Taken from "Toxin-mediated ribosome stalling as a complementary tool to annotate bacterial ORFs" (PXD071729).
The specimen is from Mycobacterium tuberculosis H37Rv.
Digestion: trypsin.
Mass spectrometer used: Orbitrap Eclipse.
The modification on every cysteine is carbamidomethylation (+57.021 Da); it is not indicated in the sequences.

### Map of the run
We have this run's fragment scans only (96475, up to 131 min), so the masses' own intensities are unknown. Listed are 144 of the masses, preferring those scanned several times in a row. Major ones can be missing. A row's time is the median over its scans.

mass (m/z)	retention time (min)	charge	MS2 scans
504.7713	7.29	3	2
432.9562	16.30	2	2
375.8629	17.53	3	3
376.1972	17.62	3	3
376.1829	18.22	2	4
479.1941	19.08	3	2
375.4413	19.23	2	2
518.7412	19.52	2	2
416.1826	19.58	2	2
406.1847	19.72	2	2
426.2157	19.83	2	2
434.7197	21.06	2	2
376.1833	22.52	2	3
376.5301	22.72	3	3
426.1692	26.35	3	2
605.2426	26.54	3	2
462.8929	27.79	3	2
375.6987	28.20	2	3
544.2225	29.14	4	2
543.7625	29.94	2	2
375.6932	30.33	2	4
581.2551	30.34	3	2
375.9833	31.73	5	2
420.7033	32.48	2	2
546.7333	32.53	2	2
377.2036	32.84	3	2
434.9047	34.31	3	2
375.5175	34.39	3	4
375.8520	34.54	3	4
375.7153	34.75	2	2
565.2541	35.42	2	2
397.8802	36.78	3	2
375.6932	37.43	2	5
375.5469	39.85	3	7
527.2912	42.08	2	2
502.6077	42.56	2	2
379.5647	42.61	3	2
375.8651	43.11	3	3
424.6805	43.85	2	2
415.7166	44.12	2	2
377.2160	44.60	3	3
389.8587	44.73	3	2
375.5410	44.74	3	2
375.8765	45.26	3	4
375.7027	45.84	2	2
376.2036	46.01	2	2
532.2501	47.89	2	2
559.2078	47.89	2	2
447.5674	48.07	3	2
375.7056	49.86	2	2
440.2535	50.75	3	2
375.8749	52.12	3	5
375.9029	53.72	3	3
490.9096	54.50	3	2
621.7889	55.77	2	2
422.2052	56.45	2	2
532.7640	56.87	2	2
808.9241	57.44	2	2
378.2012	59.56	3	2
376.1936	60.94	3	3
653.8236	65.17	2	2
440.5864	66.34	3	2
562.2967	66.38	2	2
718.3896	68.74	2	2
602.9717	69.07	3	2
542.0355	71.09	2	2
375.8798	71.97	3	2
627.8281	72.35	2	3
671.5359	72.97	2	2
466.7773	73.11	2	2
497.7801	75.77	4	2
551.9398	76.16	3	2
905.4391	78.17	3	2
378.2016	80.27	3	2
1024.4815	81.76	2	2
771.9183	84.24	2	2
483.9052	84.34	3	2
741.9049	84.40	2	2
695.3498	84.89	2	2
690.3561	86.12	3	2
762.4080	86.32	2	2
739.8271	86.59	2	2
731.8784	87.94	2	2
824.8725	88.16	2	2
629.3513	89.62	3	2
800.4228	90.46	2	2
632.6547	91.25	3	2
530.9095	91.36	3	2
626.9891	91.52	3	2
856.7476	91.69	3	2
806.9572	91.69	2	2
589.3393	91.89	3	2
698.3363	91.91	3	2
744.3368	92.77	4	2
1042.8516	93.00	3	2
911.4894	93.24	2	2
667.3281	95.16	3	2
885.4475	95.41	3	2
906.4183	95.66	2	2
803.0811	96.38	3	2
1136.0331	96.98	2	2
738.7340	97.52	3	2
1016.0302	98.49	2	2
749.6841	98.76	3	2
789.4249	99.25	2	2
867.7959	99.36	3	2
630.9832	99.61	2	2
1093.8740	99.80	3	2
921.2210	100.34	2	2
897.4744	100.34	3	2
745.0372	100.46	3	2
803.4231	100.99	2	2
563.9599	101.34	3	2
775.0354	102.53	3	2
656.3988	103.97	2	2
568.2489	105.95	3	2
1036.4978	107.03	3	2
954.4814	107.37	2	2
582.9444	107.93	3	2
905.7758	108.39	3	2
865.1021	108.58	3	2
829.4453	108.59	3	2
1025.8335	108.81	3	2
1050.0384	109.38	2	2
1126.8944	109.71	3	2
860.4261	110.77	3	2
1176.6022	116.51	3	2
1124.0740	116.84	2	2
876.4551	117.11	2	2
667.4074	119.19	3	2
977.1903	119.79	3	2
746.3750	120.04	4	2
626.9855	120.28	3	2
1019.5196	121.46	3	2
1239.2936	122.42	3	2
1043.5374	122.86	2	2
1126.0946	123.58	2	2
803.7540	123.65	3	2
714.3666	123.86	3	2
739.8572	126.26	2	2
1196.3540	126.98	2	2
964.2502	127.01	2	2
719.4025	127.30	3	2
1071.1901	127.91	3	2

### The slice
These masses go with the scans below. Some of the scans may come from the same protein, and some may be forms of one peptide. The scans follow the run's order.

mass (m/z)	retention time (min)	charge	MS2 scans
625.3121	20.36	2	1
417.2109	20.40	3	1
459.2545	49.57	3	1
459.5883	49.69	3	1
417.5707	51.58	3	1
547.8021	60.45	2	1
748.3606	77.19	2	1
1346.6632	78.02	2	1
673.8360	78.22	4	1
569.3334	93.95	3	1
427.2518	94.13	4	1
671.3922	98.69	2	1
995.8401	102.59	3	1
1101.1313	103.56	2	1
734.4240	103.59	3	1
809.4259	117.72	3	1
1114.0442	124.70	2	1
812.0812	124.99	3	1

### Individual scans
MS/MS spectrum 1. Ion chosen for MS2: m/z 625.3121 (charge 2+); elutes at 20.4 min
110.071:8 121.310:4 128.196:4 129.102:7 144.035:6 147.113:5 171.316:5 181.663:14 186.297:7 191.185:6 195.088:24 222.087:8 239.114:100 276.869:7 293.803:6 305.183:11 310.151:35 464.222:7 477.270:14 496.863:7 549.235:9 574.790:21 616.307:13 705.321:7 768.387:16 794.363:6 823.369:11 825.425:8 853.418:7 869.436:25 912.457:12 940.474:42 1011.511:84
Interpreted peaks: 147.113 -> y1 | 305.183 -> y3 | 477.270 -> y5 | 768.387 -> y7 | 869.436 -> y8 | 940.474 -> y9 | 1011.511 -> y10 | 574.790 -> y11²⁺ | 239.114 -> b2 | 310.151 -> b3 | 129.102 -> y1-H2O | 464.222 -> b5-H2O | 616.307 -> parent-H2O²⁺ | 110.071 -> imm H
Possible sequences:
* THAATYQTASAK (very high)

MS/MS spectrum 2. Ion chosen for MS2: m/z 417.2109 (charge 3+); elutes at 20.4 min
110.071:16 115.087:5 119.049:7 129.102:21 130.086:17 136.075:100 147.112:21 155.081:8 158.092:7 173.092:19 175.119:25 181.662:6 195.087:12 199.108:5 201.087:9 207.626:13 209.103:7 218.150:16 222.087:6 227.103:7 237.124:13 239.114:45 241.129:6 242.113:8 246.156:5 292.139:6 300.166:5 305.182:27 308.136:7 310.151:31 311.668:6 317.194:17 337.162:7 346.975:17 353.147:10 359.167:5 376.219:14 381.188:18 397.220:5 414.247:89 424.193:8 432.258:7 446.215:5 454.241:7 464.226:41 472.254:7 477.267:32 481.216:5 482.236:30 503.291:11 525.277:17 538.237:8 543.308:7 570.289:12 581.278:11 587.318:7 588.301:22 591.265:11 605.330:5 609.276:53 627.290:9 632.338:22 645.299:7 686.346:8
The same neutral mass as scan 1, in a different charge state and at about the same time. The peaks in common include scan 1's b2, b3, y1, y3 and y5.
Interpreted peaks: 147.112 -> y1 | 218.150 -> y2 | 305.182 -> y3 | 376.219 -> y4 | 477.267 -> y5 | 605.330 -> y6 | 239.114 -> b2 | 310.151 -> b3 | 381.188 -> b4 | 482.236 -> b5 | 645.299 -> b6 | 129.102 -> y1-H2O | 130.086 -> y1-NH3 | 587.318 -> y6-H2O | 588.301 -> y6-NH3 | 292.139 -> b3-H2O | 464.226 -> b5-H2O | 627.290 -> b6-H2O | 454.241 -> a5 | 155.081 -> internal AT-H2O | 173.092 -> internal AT | 209.103 -> internal HA | 110.071 -> imm H | 136.075 -> imm Y
Possible sequences:
* THAATYQTASAK (very high)
Probable co-eluting peptide: AGAHSAGGPEPAAR [z=3] - 175.119 -> y1 | 246.156 -> y2 | 317.194 -> y3 | 337.162 -> b4 | 414.247 -> y4 | 424.193 -> b5 | 609.276 -> b8

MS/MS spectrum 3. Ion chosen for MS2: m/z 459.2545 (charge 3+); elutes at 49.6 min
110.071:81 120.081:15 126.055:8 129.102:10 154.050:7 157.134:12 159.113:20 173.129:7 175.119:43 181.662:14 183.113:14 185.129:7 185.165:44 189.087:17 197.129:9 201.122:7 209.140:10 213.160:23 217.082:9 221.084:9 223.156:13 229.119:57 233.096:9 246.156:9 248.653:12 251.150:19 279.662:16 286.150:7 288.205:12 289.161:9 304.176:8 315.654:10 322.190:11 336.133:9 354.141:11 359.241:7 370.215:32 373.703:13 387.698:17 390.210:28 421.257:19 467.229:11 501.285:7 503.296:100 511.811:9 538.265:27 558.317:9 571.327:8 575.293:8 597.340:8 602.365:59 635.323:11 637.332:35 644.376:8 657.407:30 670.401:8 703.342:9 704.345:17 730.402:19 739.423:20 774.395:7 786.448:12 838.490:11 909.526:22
Interpreted peaks: 175.119 -> y1 | 390.210 -> y3 | 503.296 -> y4 | 602.365 -> y5 | 739.423 -> y6 | 370.215 -> y6²⁺ | 838.490 -> y7 | 909.526 -> y8 | 511.811 -> y9²⁺ | 217.082 -> b2 | 354.141 -> b3 | 467.229 -> b4 | 538.265 -> b5 | 637.332 -> b6 | 774.395 -> b7 | 387.698 -> b7²⁺ | 286.150 -> y2-NH3 | 571.327 -> y10-H2O²⁺ | 336.133 -> b3-H2O | 189.087 -> a2 | 157.134 -> internal LA-CO | 173.129 -> internal LS-CO | 183.113 -> internal LS-H2O | 185.129 -> internal LA | 185.165 -> internal VL-CO | 201.122 -> internal LS | 213.160 -> internal VL | 223.156 -> internal HL-CO | 251.150 -> internal HL | 322.190 -> internal HLA | 421.257 -> internal HLAV | 110.071 -> imm H
Possible sequences:
* SEHLAVHVLSQR (very high)

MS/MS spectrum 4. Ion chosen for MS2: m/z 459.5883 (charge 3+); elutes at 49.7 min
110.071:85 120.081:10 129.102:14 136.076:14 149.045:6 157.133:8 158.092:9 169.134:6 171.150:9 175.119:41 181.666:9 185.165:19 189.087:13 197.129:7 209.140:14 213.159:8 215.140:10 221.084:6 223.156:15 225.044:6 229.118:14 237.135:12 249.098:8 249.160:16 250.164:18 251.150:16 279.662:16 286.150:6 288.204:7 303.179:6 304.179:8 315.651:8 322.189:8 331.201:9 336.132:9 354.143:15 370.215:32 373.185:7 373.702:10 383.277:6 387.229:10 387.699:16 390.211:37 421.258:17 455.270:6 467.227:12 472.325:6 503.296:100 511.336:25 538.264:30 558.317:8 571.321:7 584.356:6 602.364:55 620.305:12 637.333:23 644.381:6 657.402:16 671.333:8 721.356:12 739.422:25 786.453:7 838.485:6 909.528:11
Interpreted peaks: 175.119 -> y1 | 303.179 -> y2 | 390.211 -> y3 | 503.296 -> y4 | 602.364 -> y5 | 739.422 -> y6 | 370.215 -> y6²⁺ | 838.485 -> y7 | 909.528 -> y8 | 455.270 -> y8²⁺ | 387.229 -> y10³⁺ | 354.143 -> b3 | 467.227 -> b4 | 538.264 -> b5 | 637.333 -> b6 | 387.699 -> b7²⁺ | 158.092 -> y1-NH3 | 286.150 -> y2-NH3 | 373.185 -> y3-NH3 | 584.356 -> y5-H2O | 336.132 -> b3-H2O | 189.087 -> a2 | 185.165 -> internal VL-CO | 209.140 -> internal VH-CO | 213.159 -> internal VL | 223.156 -> internal HL-CO | 237.135 -> internal VH | 251.150 -> internal HL | 322.189 -> internal HLA | 421.258 -> internal HLAV | 110.071 -> imm H
Possible sequences:
* SEHLAVHVLSQR selected as M+1 (very high)

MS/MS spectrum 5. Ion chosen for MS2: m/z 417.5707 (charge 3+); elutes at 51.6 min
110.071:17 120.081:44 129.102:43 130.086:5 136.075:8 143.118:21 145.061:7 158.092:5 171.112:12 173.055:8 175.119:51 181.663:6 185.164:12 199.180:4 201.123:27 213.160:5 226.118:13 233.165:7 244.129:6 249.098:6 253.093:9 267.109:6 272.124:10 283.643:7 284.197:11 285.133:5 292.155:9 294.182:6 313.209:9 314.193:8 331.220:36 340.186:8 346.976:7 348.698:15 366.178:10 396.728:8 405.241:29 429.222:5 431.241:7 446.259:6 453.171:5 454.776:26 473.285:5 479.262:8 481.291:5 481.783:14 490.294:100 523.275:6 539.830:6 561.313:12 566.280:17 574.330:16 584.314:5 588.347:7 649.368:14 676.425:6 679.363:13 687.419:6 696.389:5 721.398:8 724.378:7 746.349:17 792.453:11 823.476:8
Interpreted peaks: 175.119 -> y1 | 331.220 -> y2 | 292.155 -> y4²⁺ | 696.389 -> y5 | 348.698 -> y5²⁺ | 405.241 -> y6²⁺ | 454.776 -> y7²⁺ | 490.294 -> y8²⁺ | 539.830 -> y9²⁺ | 173.055 -> b2 | 272.124 -> b3 | 158.092 -> y1-NH3 | 313.209 -> y2-H2O | 314.193 -> y2-NH3 | 429.222 -> y3-NH3 | 566.280 -> y4-NH3 | 283.643 -> y4-NH3²⁺ | 679.363 -> y5-NH3 | 340.186 -> y5-NH3²⁺ | 792.453 -> y6-NH3 | 396.728 -> y6-NH3²⁺ | 446.259 -> y7-NH3²⁺ | 481.291 -> y8-H2O²⁺ | 481.783 -> y8-NH3²⁺ | 145.061 -> a2 | 244.129 -> a3 | 143.118 -> internal VA-CO | 171.112 -> internal VA | 185.164 -> internal VI-CO | 213.160 -> internal VI | 253.093 -> internal HD | 284.197 -> internal AVI | 366.178 -> internal LHD | 479.262 -> internal ILHD | 110.071 -> imm H
Possible sequences:
* DGVAVILHDRR (very high)

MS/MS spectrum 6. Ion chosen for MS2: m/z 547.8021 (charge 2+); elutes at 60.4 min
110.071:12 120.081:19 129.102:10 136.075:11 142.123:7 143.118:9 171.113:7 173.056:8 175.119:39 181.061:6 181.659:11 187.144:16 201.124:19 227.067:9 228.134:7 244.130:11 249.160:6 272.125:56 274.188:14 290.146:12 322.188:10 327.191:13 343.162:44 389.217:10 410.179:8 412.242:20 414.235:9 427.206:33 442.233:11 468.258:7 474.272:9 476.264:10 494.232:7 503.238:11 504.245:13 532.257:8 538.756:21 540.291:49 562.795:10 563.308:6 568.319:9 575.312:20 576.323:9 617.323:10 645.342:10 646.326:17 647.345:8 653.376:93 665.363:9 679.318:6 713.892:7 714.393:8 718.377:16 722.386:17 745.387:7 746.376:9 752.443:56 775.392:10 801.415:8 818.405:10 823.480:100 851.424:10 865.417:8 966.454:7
Against scan 5, the neutral mass is about 156.10 Da lighter. Recurring here: that scan's b2, b3 and y1. Moved by the same mass, divided by the ion's charge: scan 5's y5 to 540.291 (y4 here), y6²⁺ to 327.191 (y5²⁺ here), y8²⁺ to 412.242 (y7²⁺ here).
Interpreted peaks: 175.119 -> y1 | 290.146 -> y2 | 427.206 -> y3 | 540.291 -> y4 | 653.376 -> y5 | 327.191 -> y5²⁺ | 752.443 -> y6 | 823.480 -> y7 | 412.242 -> y7²⁺ | 173.056 -> b2 | 272.125 -> b3 | 343.162 -> b4 | 442.233 -> b5 | 410.179 -> y3-NH3 | 244.130 -> a3 | 414.235 -> a5 | 143.118 -> internal VA-CO | 171.113 -> internal VA | 228.134 -> internal GVA | 110.071 -> imm H
Possible sequences:
* DGVAVILHDR (very high)
Probable co-eluting peptide: DLM[+15.9949]TLDVDR [z=2] - 389.217 -> y3 | 504.245 -> y4 | 617.323 -> y5 | 718.377 -> y6

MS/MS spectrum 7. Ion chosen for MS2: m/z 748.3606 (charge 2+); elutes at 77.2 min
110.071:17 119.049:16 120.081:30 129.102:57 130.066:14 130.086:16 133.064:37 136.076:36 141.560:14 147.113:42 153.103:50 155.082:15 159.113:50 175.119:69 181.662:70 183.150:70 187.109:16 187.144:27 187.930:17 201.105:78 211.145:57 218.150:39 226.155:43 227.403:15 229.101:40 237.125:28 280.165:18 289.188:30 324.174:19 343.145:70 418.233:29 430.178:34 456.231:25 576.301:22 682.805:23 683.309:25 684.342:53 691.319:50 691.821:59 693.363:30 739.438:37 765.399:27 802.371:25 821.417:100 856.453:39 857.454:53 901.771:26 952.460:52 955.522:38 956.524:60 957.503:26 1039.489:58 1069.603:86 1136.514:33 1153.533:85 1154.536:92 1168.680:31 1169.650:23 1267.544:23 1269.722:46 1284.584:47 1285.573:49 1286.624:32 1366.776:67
Interpreted peaks: 147.113 -> y1 | 218.150 -> y2 | 289.188 -> y3 | 418.233 -> y4 | 693.363 -> y6 | 821.417 -> y8 | 952.460 -> y9 | 1039.489 -> y10 | 1153.533 -> y11 | 1284.584 -> y12 | 691.319 -> y13²⁺ | 211.145 -> b2 | 456.231 -> b4 | 802.371 -> b8 | 129.102 -> y1-H2O | 130.086 -> y1-NH3 | 1136.514 -> y11-NH3 | 1267.544 -> y12-NH3 | 682.805 -> y13-NH3²⁺ | 324.174 -> b3-H2O | 183.150 -> a2 | 343.145 -> internal PMN | 430.178 -> internal PMNS | 120.081 -> imm F | 683.309 -> y13-NH3²⁺ isotope | 691.821 -> y13²⁺ isotope | 1154.536 -> y11 isotope
Possible sequences:
* LPMNSMGAFQEAAK selected as M+1 (very high)

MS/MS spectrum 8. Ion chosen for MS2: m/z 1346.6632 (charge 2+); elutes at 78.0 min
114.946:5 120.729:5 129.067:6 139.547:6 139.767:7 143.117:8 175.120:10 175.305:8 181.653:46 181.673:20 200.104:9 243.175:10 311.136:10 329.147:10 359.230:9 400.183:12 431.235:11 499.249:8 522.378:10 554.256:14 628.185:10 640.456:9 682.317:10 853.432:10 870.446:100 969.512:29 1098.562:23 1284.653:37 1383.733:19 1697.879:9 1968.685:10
Interpreted peaks: 175.120 -> y1 | 431.235 -> y4 | 870.446 -> y9 | 969.512 -> y10 | 1098.562 -> y11 | 1284.653 -> y13 | 1383.733 -> y14 | 129.067 -> b2 | 200.104 -> b3 | 499.249 -> b6 | 853.432 -> y9-NH3 | 554.256 -> internal PAAAEN
Possible sequences:
* AGAVEAEPAAGAGEQVSVEVPAAAENAAR (high)

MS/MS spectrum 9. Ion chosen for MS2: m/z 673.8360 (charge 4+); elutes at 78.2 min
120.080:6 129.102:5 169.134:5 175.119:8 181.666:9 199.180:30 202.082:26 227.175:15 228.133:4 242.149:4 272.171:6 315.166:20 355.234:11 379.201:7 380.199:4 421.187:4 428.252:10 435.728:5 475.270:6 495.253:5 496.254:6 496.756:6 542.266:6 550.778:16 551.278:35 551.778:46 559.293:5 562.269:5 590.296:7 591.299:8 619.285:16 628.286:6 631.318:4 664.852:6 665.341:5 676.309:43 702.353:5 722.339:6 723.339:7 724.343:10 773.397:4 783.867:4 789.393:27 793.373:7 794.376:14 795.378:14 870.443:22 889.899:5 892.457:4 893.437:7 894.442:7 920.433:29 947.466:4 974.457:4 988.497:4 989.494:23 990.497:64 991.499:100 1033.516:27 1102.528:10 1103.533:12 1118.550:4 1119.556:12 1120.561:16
Interpreted peaks: 175.119 -> y1 | 631.318 -> y6 | 702.353 -> y7 | 773.397 -> y8 | 870.443 -> y9 | 435.728 -> y9²⁺ | 628.286 -> b7 | 542.266 -> y5-H2O
Possible sequences:
* AGAVEAEPAAGAGEQVSVEVPAAAENAAR (low)
Probable co-eluting peptide: SNILMLGPTGCGK [z=2] - 202.082 -> b2 | 315.166 -> b3 | 421.187 -> y4 | 428.252 -> b4 | 559.293 -> b5 | 619.285 -> y6 | 676.309 -> y7 | 789.393 -> y8 | 920.433 -> y9 | 1033.516 -> y10

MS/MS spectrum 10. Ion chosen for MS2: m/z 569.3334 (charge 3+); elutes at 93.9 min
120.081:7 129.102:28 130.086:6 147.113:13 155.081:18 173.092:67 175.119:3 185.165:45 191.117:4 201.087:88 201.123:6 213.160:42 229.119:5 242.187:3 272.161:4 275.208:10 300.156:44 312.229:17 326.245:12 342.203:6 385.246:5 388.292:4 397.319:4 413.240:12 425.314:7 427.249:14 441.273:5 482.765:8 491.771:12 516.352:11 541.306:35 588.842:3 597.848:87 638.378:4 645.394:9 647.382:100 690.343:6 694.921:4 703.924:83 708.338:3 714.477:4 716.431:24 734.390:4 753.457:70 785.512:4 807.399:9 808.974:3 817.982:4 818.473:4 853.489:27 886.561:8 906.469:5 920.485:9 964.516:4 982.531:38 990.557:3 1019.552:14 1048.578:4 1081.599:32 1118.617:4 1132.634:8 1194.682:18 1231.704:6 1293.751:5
Interpreted peaks: 147.113 -> y1 | 275.208 -> y2 | 388.292 -> y3 | 516.352 -> y5 | 645.394 -> y6 | 716.431 -> y7 | 427.249 -> y8²⁺ | 982.531 -> y9 | 491.771 -> y9²⁺ | 1081.599 -> y10 | 541.306 -> y10²⁺ | 1194.682 -> y11 | 597.848 -> y11²⁺ | 1293.751 -> y12 | 647.382 -> y12²⁺ | 703.924 -> y13²⁺ | 753.457 -> y14²⁺ | 817.982 -> y15²⁺ | 201.087 -> b2 | 300.156 -> b3 | 413.240 -> b4 | 990.557 -> b9 | 129.102 -> y1-H2O | 130.086 -> y1-NH3 | 964.516 -> y9-H2O | 482.765 -> y9-H2O²⁺ | 588.842 -> y11-H2O²⁺ | 638.378 -> y12-H2O²⁺ | 694.921 -> y13-H2O²⁺ | 808.974 -> y15-H2O²⁺ | 173.092 -> a2 | 272.161 -> a3 | 385.246 -> a4 | 185.165 -> internal VL-CO | 201.123 -> internal EV-CO | 213.160 -> internal VL | 229.119 -> internal EV | 242.187 -> internal LK | 312.229 -> internal VLV | 326.245 -> internal LVL | 342.203 -> internal EVL | 425.314 -> internal VLVL | 441.273 -> internal EVLV
Possible sequences:
* AEVLVLVEHAEGALKK (very high)

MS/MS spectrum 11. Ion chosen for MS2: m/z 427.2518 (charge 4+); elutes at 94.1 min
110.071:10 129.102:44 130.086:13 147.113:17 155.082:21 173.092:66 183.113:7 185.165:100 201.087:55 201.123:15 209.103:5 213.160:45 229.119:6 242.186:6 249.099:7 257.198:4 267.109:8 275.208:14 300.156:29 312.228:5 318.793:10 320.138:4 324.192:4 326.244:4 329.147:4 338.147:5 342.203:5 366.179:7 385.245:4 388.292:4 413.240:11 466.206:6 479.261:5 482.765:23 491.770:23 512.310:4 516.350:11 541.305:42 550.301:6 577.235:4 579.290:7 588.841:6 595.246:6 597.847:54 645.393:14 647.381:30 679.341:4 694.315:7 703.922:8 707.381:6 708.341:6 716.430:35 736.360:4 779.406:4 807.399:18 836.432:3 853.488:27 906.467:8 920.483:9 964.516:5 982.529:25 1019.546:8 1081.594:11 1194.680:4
Same neutral mass as scan 10, in a different charge state and at about the same time. Recurring here: that scan's y9, y9²⁺, y10, y10²⁺, y11, y11²⁺, y12²⁺ and y13²⁺.
Interpreted peaks: 147.113 -> y1 | 275.208 -> y2 | 388.292 -> y3 | 516.350 -> y5 | 645.393 -> y6 | 716.430 -> y7 | 982.529 -> y9 | 491.770 -> y9²⁺ | 1081.594 -> y10 | 541.305 -> y10²⁺ | 1194.680 -> y11 | 597.847 -> y11²⁺ | 647.381 -> y12²⁺ | 703.922 -> y13²⁺ | 201.087 -> b2 | 300.156 -> b3 | 413.240 -> b4 | 512.310 -> b5 | 129.102 -> y1-H2O | 130.086 -> y1-NH3 | 257.198 -> y2-H2O | 964.516 -> y9-H2O | 482.765 -> y9-H2O²⁺ | 588.841 -> y11-H2O²⁺ | 173.092 -> a2 | 385.245 -> a4 | 185.165 -> internal VL-CO | 201.123 -> internal EV-CO | 209.103 -> internal HA | 213.160 -> internal VL | 229.119 -> internal EV | 242.186 -> internal LK | 249.099 -> internal EH-H2O | 267.109 -> internal EH | 312.228 -> internal VLV | 320.138 -> internal EHA-H2O | 324.192 -> internal EVL-H2O | 326.244 -> internal LVL | 329.147 -> internal AEGA | 338.147 -> internal EHA | 342.203 -> internal EVL | 366.179 -> internal VEH | 479.261 -> internal LVEH | 110.071 -> imm H
Possible sequences:
* AEVLVLVEHAEGALKK (very high)

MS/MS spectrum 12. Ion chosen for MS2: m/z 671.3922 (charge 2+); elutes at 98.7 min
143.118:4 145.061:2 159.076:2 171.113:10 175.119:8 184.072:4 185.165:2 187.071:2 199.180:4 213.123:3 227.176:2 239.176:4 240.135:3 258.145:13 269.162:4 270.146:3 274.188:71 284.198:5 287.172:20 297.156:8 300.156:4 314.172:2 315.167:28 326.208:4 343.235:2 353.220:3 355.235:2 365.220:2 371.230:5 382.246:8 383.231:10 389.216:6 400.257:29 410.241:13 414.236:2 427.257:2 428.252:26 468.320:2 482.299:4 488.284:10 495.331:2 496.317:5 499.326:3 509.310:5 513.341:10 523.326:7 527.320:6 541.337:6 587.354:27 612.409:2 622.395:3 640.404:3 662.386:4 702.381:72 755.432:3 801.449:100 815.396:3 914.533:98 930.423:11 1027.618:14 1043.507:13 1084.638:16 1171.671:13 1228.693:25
Interpreted peaks: 175.119 -> y1 | 274.188 -> y2 | 389.216 -> y3 | 488.284 -> y4 | 587.354 -> y5 | 702.381 -> y6 | 801.449 -> y7 | 914.533 -> y8 | 1027.618 -> y9 | 1084.638 -> y10 | 1171.671 -> y11 | 1228.693 -> y12 | 171.113 -> b2 | 258.145 -> b3 | 315.167 -> b4 | 428.252 -> b5 | 541.337 -> b6 | 640.404 -> b7 | 755.432 -> b8 | 240.135 -> b3-H2O | 297.156 -> b4-H2O | 410.241 -> b5-H2O | 523.326 -> b6-H2O | 622.395 -> b7-H2O | 143.118 -> a2 | 287.172 -> a4 | 400.257 -> a5 | 513.341 -> a6 | 612.409 -> a7 | 662.386 -> parent-H2O²⁺ | 145.061 -> internal GS | 199.180 -> internal LL-CO | 227.176 -> internal LL | 284.198 -> internal GLL | 314.172 -> internal VDV | 371.230 -> internal SGLL | 427.257 -> internal LVDV
Possible sequences:
* IGSGLLVDVVDVR (very high)
Probable co-eluting peptide: DAIIDDASTFFK [z=2] - 187.071 -> b2 | 300.156 -> b3 | 815.396 -> y7 | 930.423 -> y8 | 1043.507 -> y9

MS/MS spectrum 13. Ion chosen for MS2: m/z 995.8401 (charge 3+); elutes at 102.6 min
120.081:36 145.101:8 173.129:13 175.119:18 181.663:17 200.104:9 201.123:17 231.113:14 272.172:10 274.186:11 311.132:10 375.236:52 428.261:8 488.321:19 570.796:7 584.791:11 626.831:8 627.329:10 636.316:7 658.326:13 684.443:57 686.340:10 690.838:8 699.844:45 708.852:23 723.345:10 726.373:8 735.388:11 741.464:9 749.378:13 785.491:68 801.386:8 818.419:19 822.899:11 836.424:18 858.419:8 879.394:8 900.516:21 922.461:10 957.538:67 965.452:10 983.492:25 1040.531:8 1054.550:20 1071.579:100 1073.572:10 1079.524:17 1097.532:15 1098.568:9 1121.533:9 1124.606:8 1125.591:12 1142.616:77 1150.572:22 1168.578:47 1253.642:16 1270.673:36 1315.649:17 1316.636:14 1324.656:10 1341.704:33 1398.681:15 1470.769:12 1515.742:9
Interpreted peaks: 175.119 -> y1 | 274.186 -> y2 | 375.236 -> y3 | 488.321 -> y4 | 684.443 -> y6 | 785.491 -> y7 | 900.516 -> y8 | 957.538 -> y9 | 1071.579 -> y10 | 1142.616 -> y11 | 1270.673 -> y12 | 1341.704 -> y13 | 1470.769 -> y14 | 636.316 -> b7 | 723.345 -> b8 | 836.424 -> b9 | 983.492 -> b10 | 1040.531 -> b11 | 1097.532 -> b12 | 1168.578 -> b13 | 584.791 -> b13²⁺ | 1315.649 -> b14 | 658.326 -> b14²⁺ | 708.852 -> b15²⁺ | 1515.742 -> b16 | 822.899 -> b17²⁺ | 858.419 -> b18²⁺ | 922.461 -> b19²⁺ | 1054.550 -> y10-NH3 | 1124.606 -> y11-H2O | 1125.591 -> y11-NH3 | 1253.642 -> y12-NH3 | 626.831 -> y12-H2O²⁺ | 627.329 -> y12-NH3²⁺ | 818.419 -> b9-H2O | 1079.524 -> b12-H2O | 1150.572 -> b13-H2O | 1398.681 -> b15-H2O | 699.844 -> b15-H2O²⁺ | 749.378 -> b16-H2O²⁺ | 173.129 -> internal SI-CO | 200.104 -> internal AQ | 201.123 -> internal SI | 120.081 -> imm F
Possible sequences:
* EGGVGVHSIFGGAFTVEAQANGDTPVITVR (very high)

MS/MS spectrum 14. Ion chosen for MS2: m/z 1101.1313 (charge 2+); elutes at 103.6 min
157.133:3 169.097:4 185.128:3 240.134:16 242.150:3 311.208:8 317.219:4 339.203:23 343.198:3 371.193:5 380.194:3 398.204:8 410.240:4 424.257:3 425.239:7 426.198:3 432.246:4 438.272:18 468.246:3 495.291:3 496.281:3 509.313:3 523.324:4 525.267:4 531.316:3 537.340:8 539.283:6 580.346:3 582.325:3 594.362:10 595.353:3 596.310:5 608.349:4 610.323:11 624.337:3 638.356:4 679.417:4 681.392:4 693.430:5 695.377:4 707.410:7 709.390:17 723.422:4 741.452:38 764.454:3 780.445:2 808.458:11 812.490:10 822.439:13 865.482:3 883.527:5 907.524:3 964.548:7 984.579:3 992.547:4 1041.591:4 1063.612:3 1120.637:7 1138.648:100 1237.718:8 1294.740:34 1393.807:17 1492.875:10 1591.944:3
Interpreted peaks: 317.219 -> y3 | 432.246 -> y4 | 531.316 -> y5 | 741.452 -> y7 | 812.490 -> y8 | 883.527 -> y9 | 984.579 -> y10 | 1041.591 -> y11 | 1138.648 -> y12 | 1237.718 -> y13 | 1294.740 -> y14 | 1393.807 -> y15 | 1492.875 -> y16 | 1591.944 -> y17 | 185.128 -> b2 | 242.150 -> b3 | 371.193 -> b4 | 468.246 -> b5 | 539.283 -> b6 | 610.323 -> b7 | 709.390 -> b8 | 808.458 -> b9 | 907.524 -> b10 | 964.548 -> b11 | 1063.612 -> b12 | 1120.637 -> y12-H2O | 157.133 -> a2 | 343.198 -> a4 | 582.325 -> a7 | 681.392 -> a8 | 169.097 -> internal PA | 240.134 -> internal PAA | 339.203 -> internal PAAV | 398.204 -> internal PGTAA | 425.239 -> internal PLVD | 438.272 -> internal PAAVV | 537.340 -> internal PAAVVV
Possible sequences:
* ALGEPAAVVVGVPGTAAPLVDGLK (very high)

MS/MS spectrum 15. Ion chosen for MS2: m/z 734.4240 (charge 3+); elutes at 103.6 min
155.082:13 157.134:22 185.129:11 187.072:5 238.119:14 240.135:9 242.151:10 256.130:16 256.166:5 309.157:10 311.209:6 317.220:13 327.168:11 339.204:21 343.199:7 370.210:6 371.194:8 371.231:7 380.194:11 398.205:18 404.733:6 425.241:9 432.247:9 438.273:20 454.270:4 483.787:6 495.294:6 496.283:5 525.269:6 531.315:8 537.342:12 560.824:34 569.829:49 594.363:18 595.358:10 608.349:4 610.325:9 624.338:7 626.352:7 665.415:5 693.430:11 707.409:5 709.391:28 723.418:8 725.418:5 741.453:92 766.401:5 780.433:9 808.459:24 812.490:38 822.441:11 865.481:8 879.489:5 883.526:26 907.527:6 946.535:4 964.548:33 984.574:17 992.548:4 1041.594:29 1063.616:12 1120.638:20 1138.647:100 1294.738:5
Same neutral mass as scan 14, at another charge and at about the same time. Shared peaks include scan 14's y5, y7, y8, y9, y10, y11, y12 and y14.
Interpreted peaks: 317.220 -> y3 | 432.247 -> y4 | 531.315 -> y5 | 741.453 -> y7 | 371.231 -> y7²⁺ | 812.490 -> y8 | 883.526 -> y9 | 984.574 -> y10 | 1041.594 -> y11 | 1138.647 -> y12 | 569.829 -> y12²⁺ | 1294.738 -> y14 | 185.129 -> b2 | 242.151 -> b3 | 371.194 -> b4 | 610.325 -> b7 | 709.391 -> b8 | 808.459 -> b9 | 907.527 -> b10 | 964.548 -> b11 | 1063.616 -> b12 | 483.787 -> y10-H2O²⁺ | 1120.638 -> y12-H2O | 560.824 -> y12-H2O²⁺ | 946.535 -> b11-H2O | 157.134 -> a2 | 343.199 -> a4 | 155.082 -> internal PG | 187.072 -> internal GE | 238.119 -> internal PGT-H2O | 240.135 -> internal PAA | 256.130 -> internal PGT | 256.166 -> internal VVG | 327.168 -> internal PGTA | 339.204 -> internal PAAV | 398.205 -> internal PGTAA | 425.241 -> internal PLVD | 438.273 -> internal PAAVV | 537.342 -> internal PAAVVV
Possible sequences:
* ALGEPAAVVVGVPGTAAPLVDGLK (very high)

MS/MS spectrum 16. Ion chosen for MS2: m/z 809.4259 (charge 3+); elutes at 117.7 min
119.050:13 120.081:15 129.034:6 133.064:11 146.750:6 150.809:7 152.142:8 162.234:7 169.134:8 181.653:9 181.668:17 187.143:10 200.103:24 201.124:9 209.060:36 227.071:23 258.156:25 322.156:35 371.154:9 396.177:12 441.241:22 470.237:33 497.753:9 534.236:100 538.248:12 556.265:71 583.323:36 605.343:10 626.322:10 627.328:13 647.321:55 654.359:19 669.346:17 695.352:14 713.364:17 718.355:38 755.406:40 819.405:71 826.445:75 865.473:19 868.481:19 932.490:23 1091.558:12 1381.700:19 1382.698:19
Interpreted peaks: 322.156 -> y2 | 534.236 -> y4 | 647.321 -> y5 | 718.355 -> y6 | 819.405 -> y7 | 932.490 -> y8 | 200.103 -> b2 | 626.322 -> b7 | 713.364 -> b8 | 826.445 -> b9 | 1381.700 -> b14 | 258.156 -> y2-CH4SO | 470.237 -> y4-CH4SO | 583.323 -> y5-CH4SO | 654.359 -> y6-CH4SO | 755.406 -> y7-CH4SO | 695.352 -> b8-H2O | 201.124 -> internal SI | 556.265 -> internal PTLED | 669.346 -> internal PTLEDL | 1382.698 -> b14 isotope
Possible sequences:
* AQLGAGQSIPTLEDLLTALPDM[+15.9949]R (very high)

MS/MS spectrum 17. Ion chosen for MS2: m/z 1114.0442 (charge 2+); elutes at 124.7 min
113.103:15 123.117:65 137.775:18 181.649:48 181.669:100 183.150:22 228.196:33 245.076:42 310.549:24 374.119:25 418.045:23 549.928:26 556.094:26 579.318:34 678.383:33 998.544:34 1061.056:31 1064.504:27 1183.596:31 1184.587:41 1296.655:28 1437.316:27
Interpreted peaks: 579.318 -> y5 | 678.383 -> y6 | 1183.596 -> y11 | 245.076 -> b2 | 374.119 -> b3
Possible sequences:
* DEEAPIFEIADYGVVGDLFK (high)

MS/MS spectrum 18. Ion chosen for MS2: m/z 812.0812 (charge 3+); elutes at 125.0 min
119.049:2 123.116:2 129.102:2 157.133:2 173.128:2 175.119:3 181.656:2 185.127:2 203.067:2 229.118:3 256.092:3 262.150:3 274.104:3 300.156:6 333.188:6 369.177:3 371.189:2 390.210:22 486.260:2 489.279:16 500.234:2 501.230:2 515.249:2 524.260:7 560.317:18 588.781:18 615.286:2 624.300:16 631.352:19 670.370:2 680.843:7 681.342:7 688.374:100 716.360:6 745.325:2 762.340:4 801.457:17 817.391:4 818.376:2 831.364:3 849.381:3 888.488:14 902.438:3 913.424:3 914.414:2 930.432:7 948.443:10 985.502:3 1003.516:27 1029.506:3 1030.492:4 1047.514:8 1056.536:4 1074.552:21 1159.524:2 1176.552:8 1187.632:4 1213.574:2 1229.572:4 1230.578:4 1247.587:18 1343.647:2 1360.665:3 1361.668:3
Interpreted peaks: 175.119 -> y1 | 262.150 -> y2 | 333.188 -> y3 | 390.210 -> y4 | 489.279 -> y5 | 560.317 -> y6 | 631.352 -> y7 | 688.374 -> y8 | 801.457 -> y9 | 888.488 -> y10 | 1003.516 -> y11 | 1074.552 -> y12 | 1187.632 -> y13 | 501.230 -> b6 | 762.340 -> b8 | 849.381 -> b9 | 948.443 -> b10 | 1047.514 -> b11 | 1176.552 -> b12 | 1247.587 -> b13 | 1360.665 -> b14 | 985.502 -> y11-H2O | 1056.536 -> y12-H2O | 831.364 -> b9-H2O | 930.432 -> b10-H2O | 1029.506 -> b11-H2O | 1030.492 -> b11-NH3 | 1159.524 -> b12-NH3 | 1229.572 -> b13-H2O | 1343.647 -> b14-NH3 | 129.102 -> a2 | 157.133 -> internal AL-CO | 185.127 -> internal AL | 203.067 -> internal DS | 229.118 -> internal VE | 256.092 -> internal ADS-H2O | 274.104 -> internal ADS | 300.156 -> internal VEA | 1230.578 -> b13-H2O isotope | 1361.668 -> b14 isotope
Possible sequences:
* GVGSAENFSVVEALADSLGAAVGASR (very high)

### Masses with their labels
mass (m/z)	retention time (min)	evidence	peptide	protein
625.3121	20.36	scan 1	THAATYQTASAK	PE31
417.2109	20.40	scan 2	THAATYQTASAK	PE31
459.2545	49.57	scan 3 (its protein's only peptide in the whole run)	SEHLAVHVLSQR	Possible oxidoreductase (O53254) (rests on one peptide)
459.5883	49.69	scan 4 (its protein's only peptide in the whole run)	SEHLAVHVLSQR selected as M+1	Possible oxidoreductase (O53254) (rests on one peptide)
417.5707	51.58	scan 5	DGVAVILHDRR	glpQ2
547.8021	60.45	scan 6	DGVAVILHDR	glpQ2
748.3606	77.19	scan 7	LPMNSMGAFQEAAK selected as M+1	glpQ2
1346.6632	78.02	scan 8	AGAVEAEPAAGAGEQVSVEVPAAAENAAR	etfA
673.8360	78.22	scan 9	AGAVEAEPAAGAGEQVSVEVPAAAENAAR (uncertain)	etfA, if the peptide is right
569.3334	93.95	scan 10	AEVLVLVEHAEGALKK	etfA
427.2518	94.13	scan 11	AEVLVLVEHAEGALKK	etfA
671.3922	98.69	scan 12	IGSGLLVDVVDVR	etfA
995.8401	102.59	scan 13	EGGVGVHSIFGGAFTVEAQANGDTPVITVR	etfA
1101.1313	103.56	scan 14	ALGEPAAVVVGVPGTAAPLVDGLK	etfA
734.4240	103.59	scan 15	ALGEPAAVVVGVPGTAAPLVDGLK	etfA
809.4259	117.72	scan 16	AQLGAGQSIPTLEDLLTALPDM[+15.9949]R	glpQ2
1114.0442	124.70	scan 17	DEEAPIFEIADYGVVGDLFK	etfA
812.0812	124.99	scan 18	GVGSAENFSVVEALADSLGAAVGASR	etfA

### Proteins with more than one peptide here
- Scans 5, 6, 7 and 16: 4 peptides of Probable glycerophosphodiester phosphodiesterase 2 (glpQ2, O07244). These scans cover residues 30-43, 58-68 and 90-112 of its 264 residues.
- Scans 8, 10, 11, 12, 13, 14, 15, 17 and 18: 7 peptides of Electron transfer flavoprotein subunit alpha (etfA, P9WNG9). These scans cover residues 2-17, 28-51, 109-180, 207-232 and 285-304 of its 318 residues. Scan 9 may belong here too.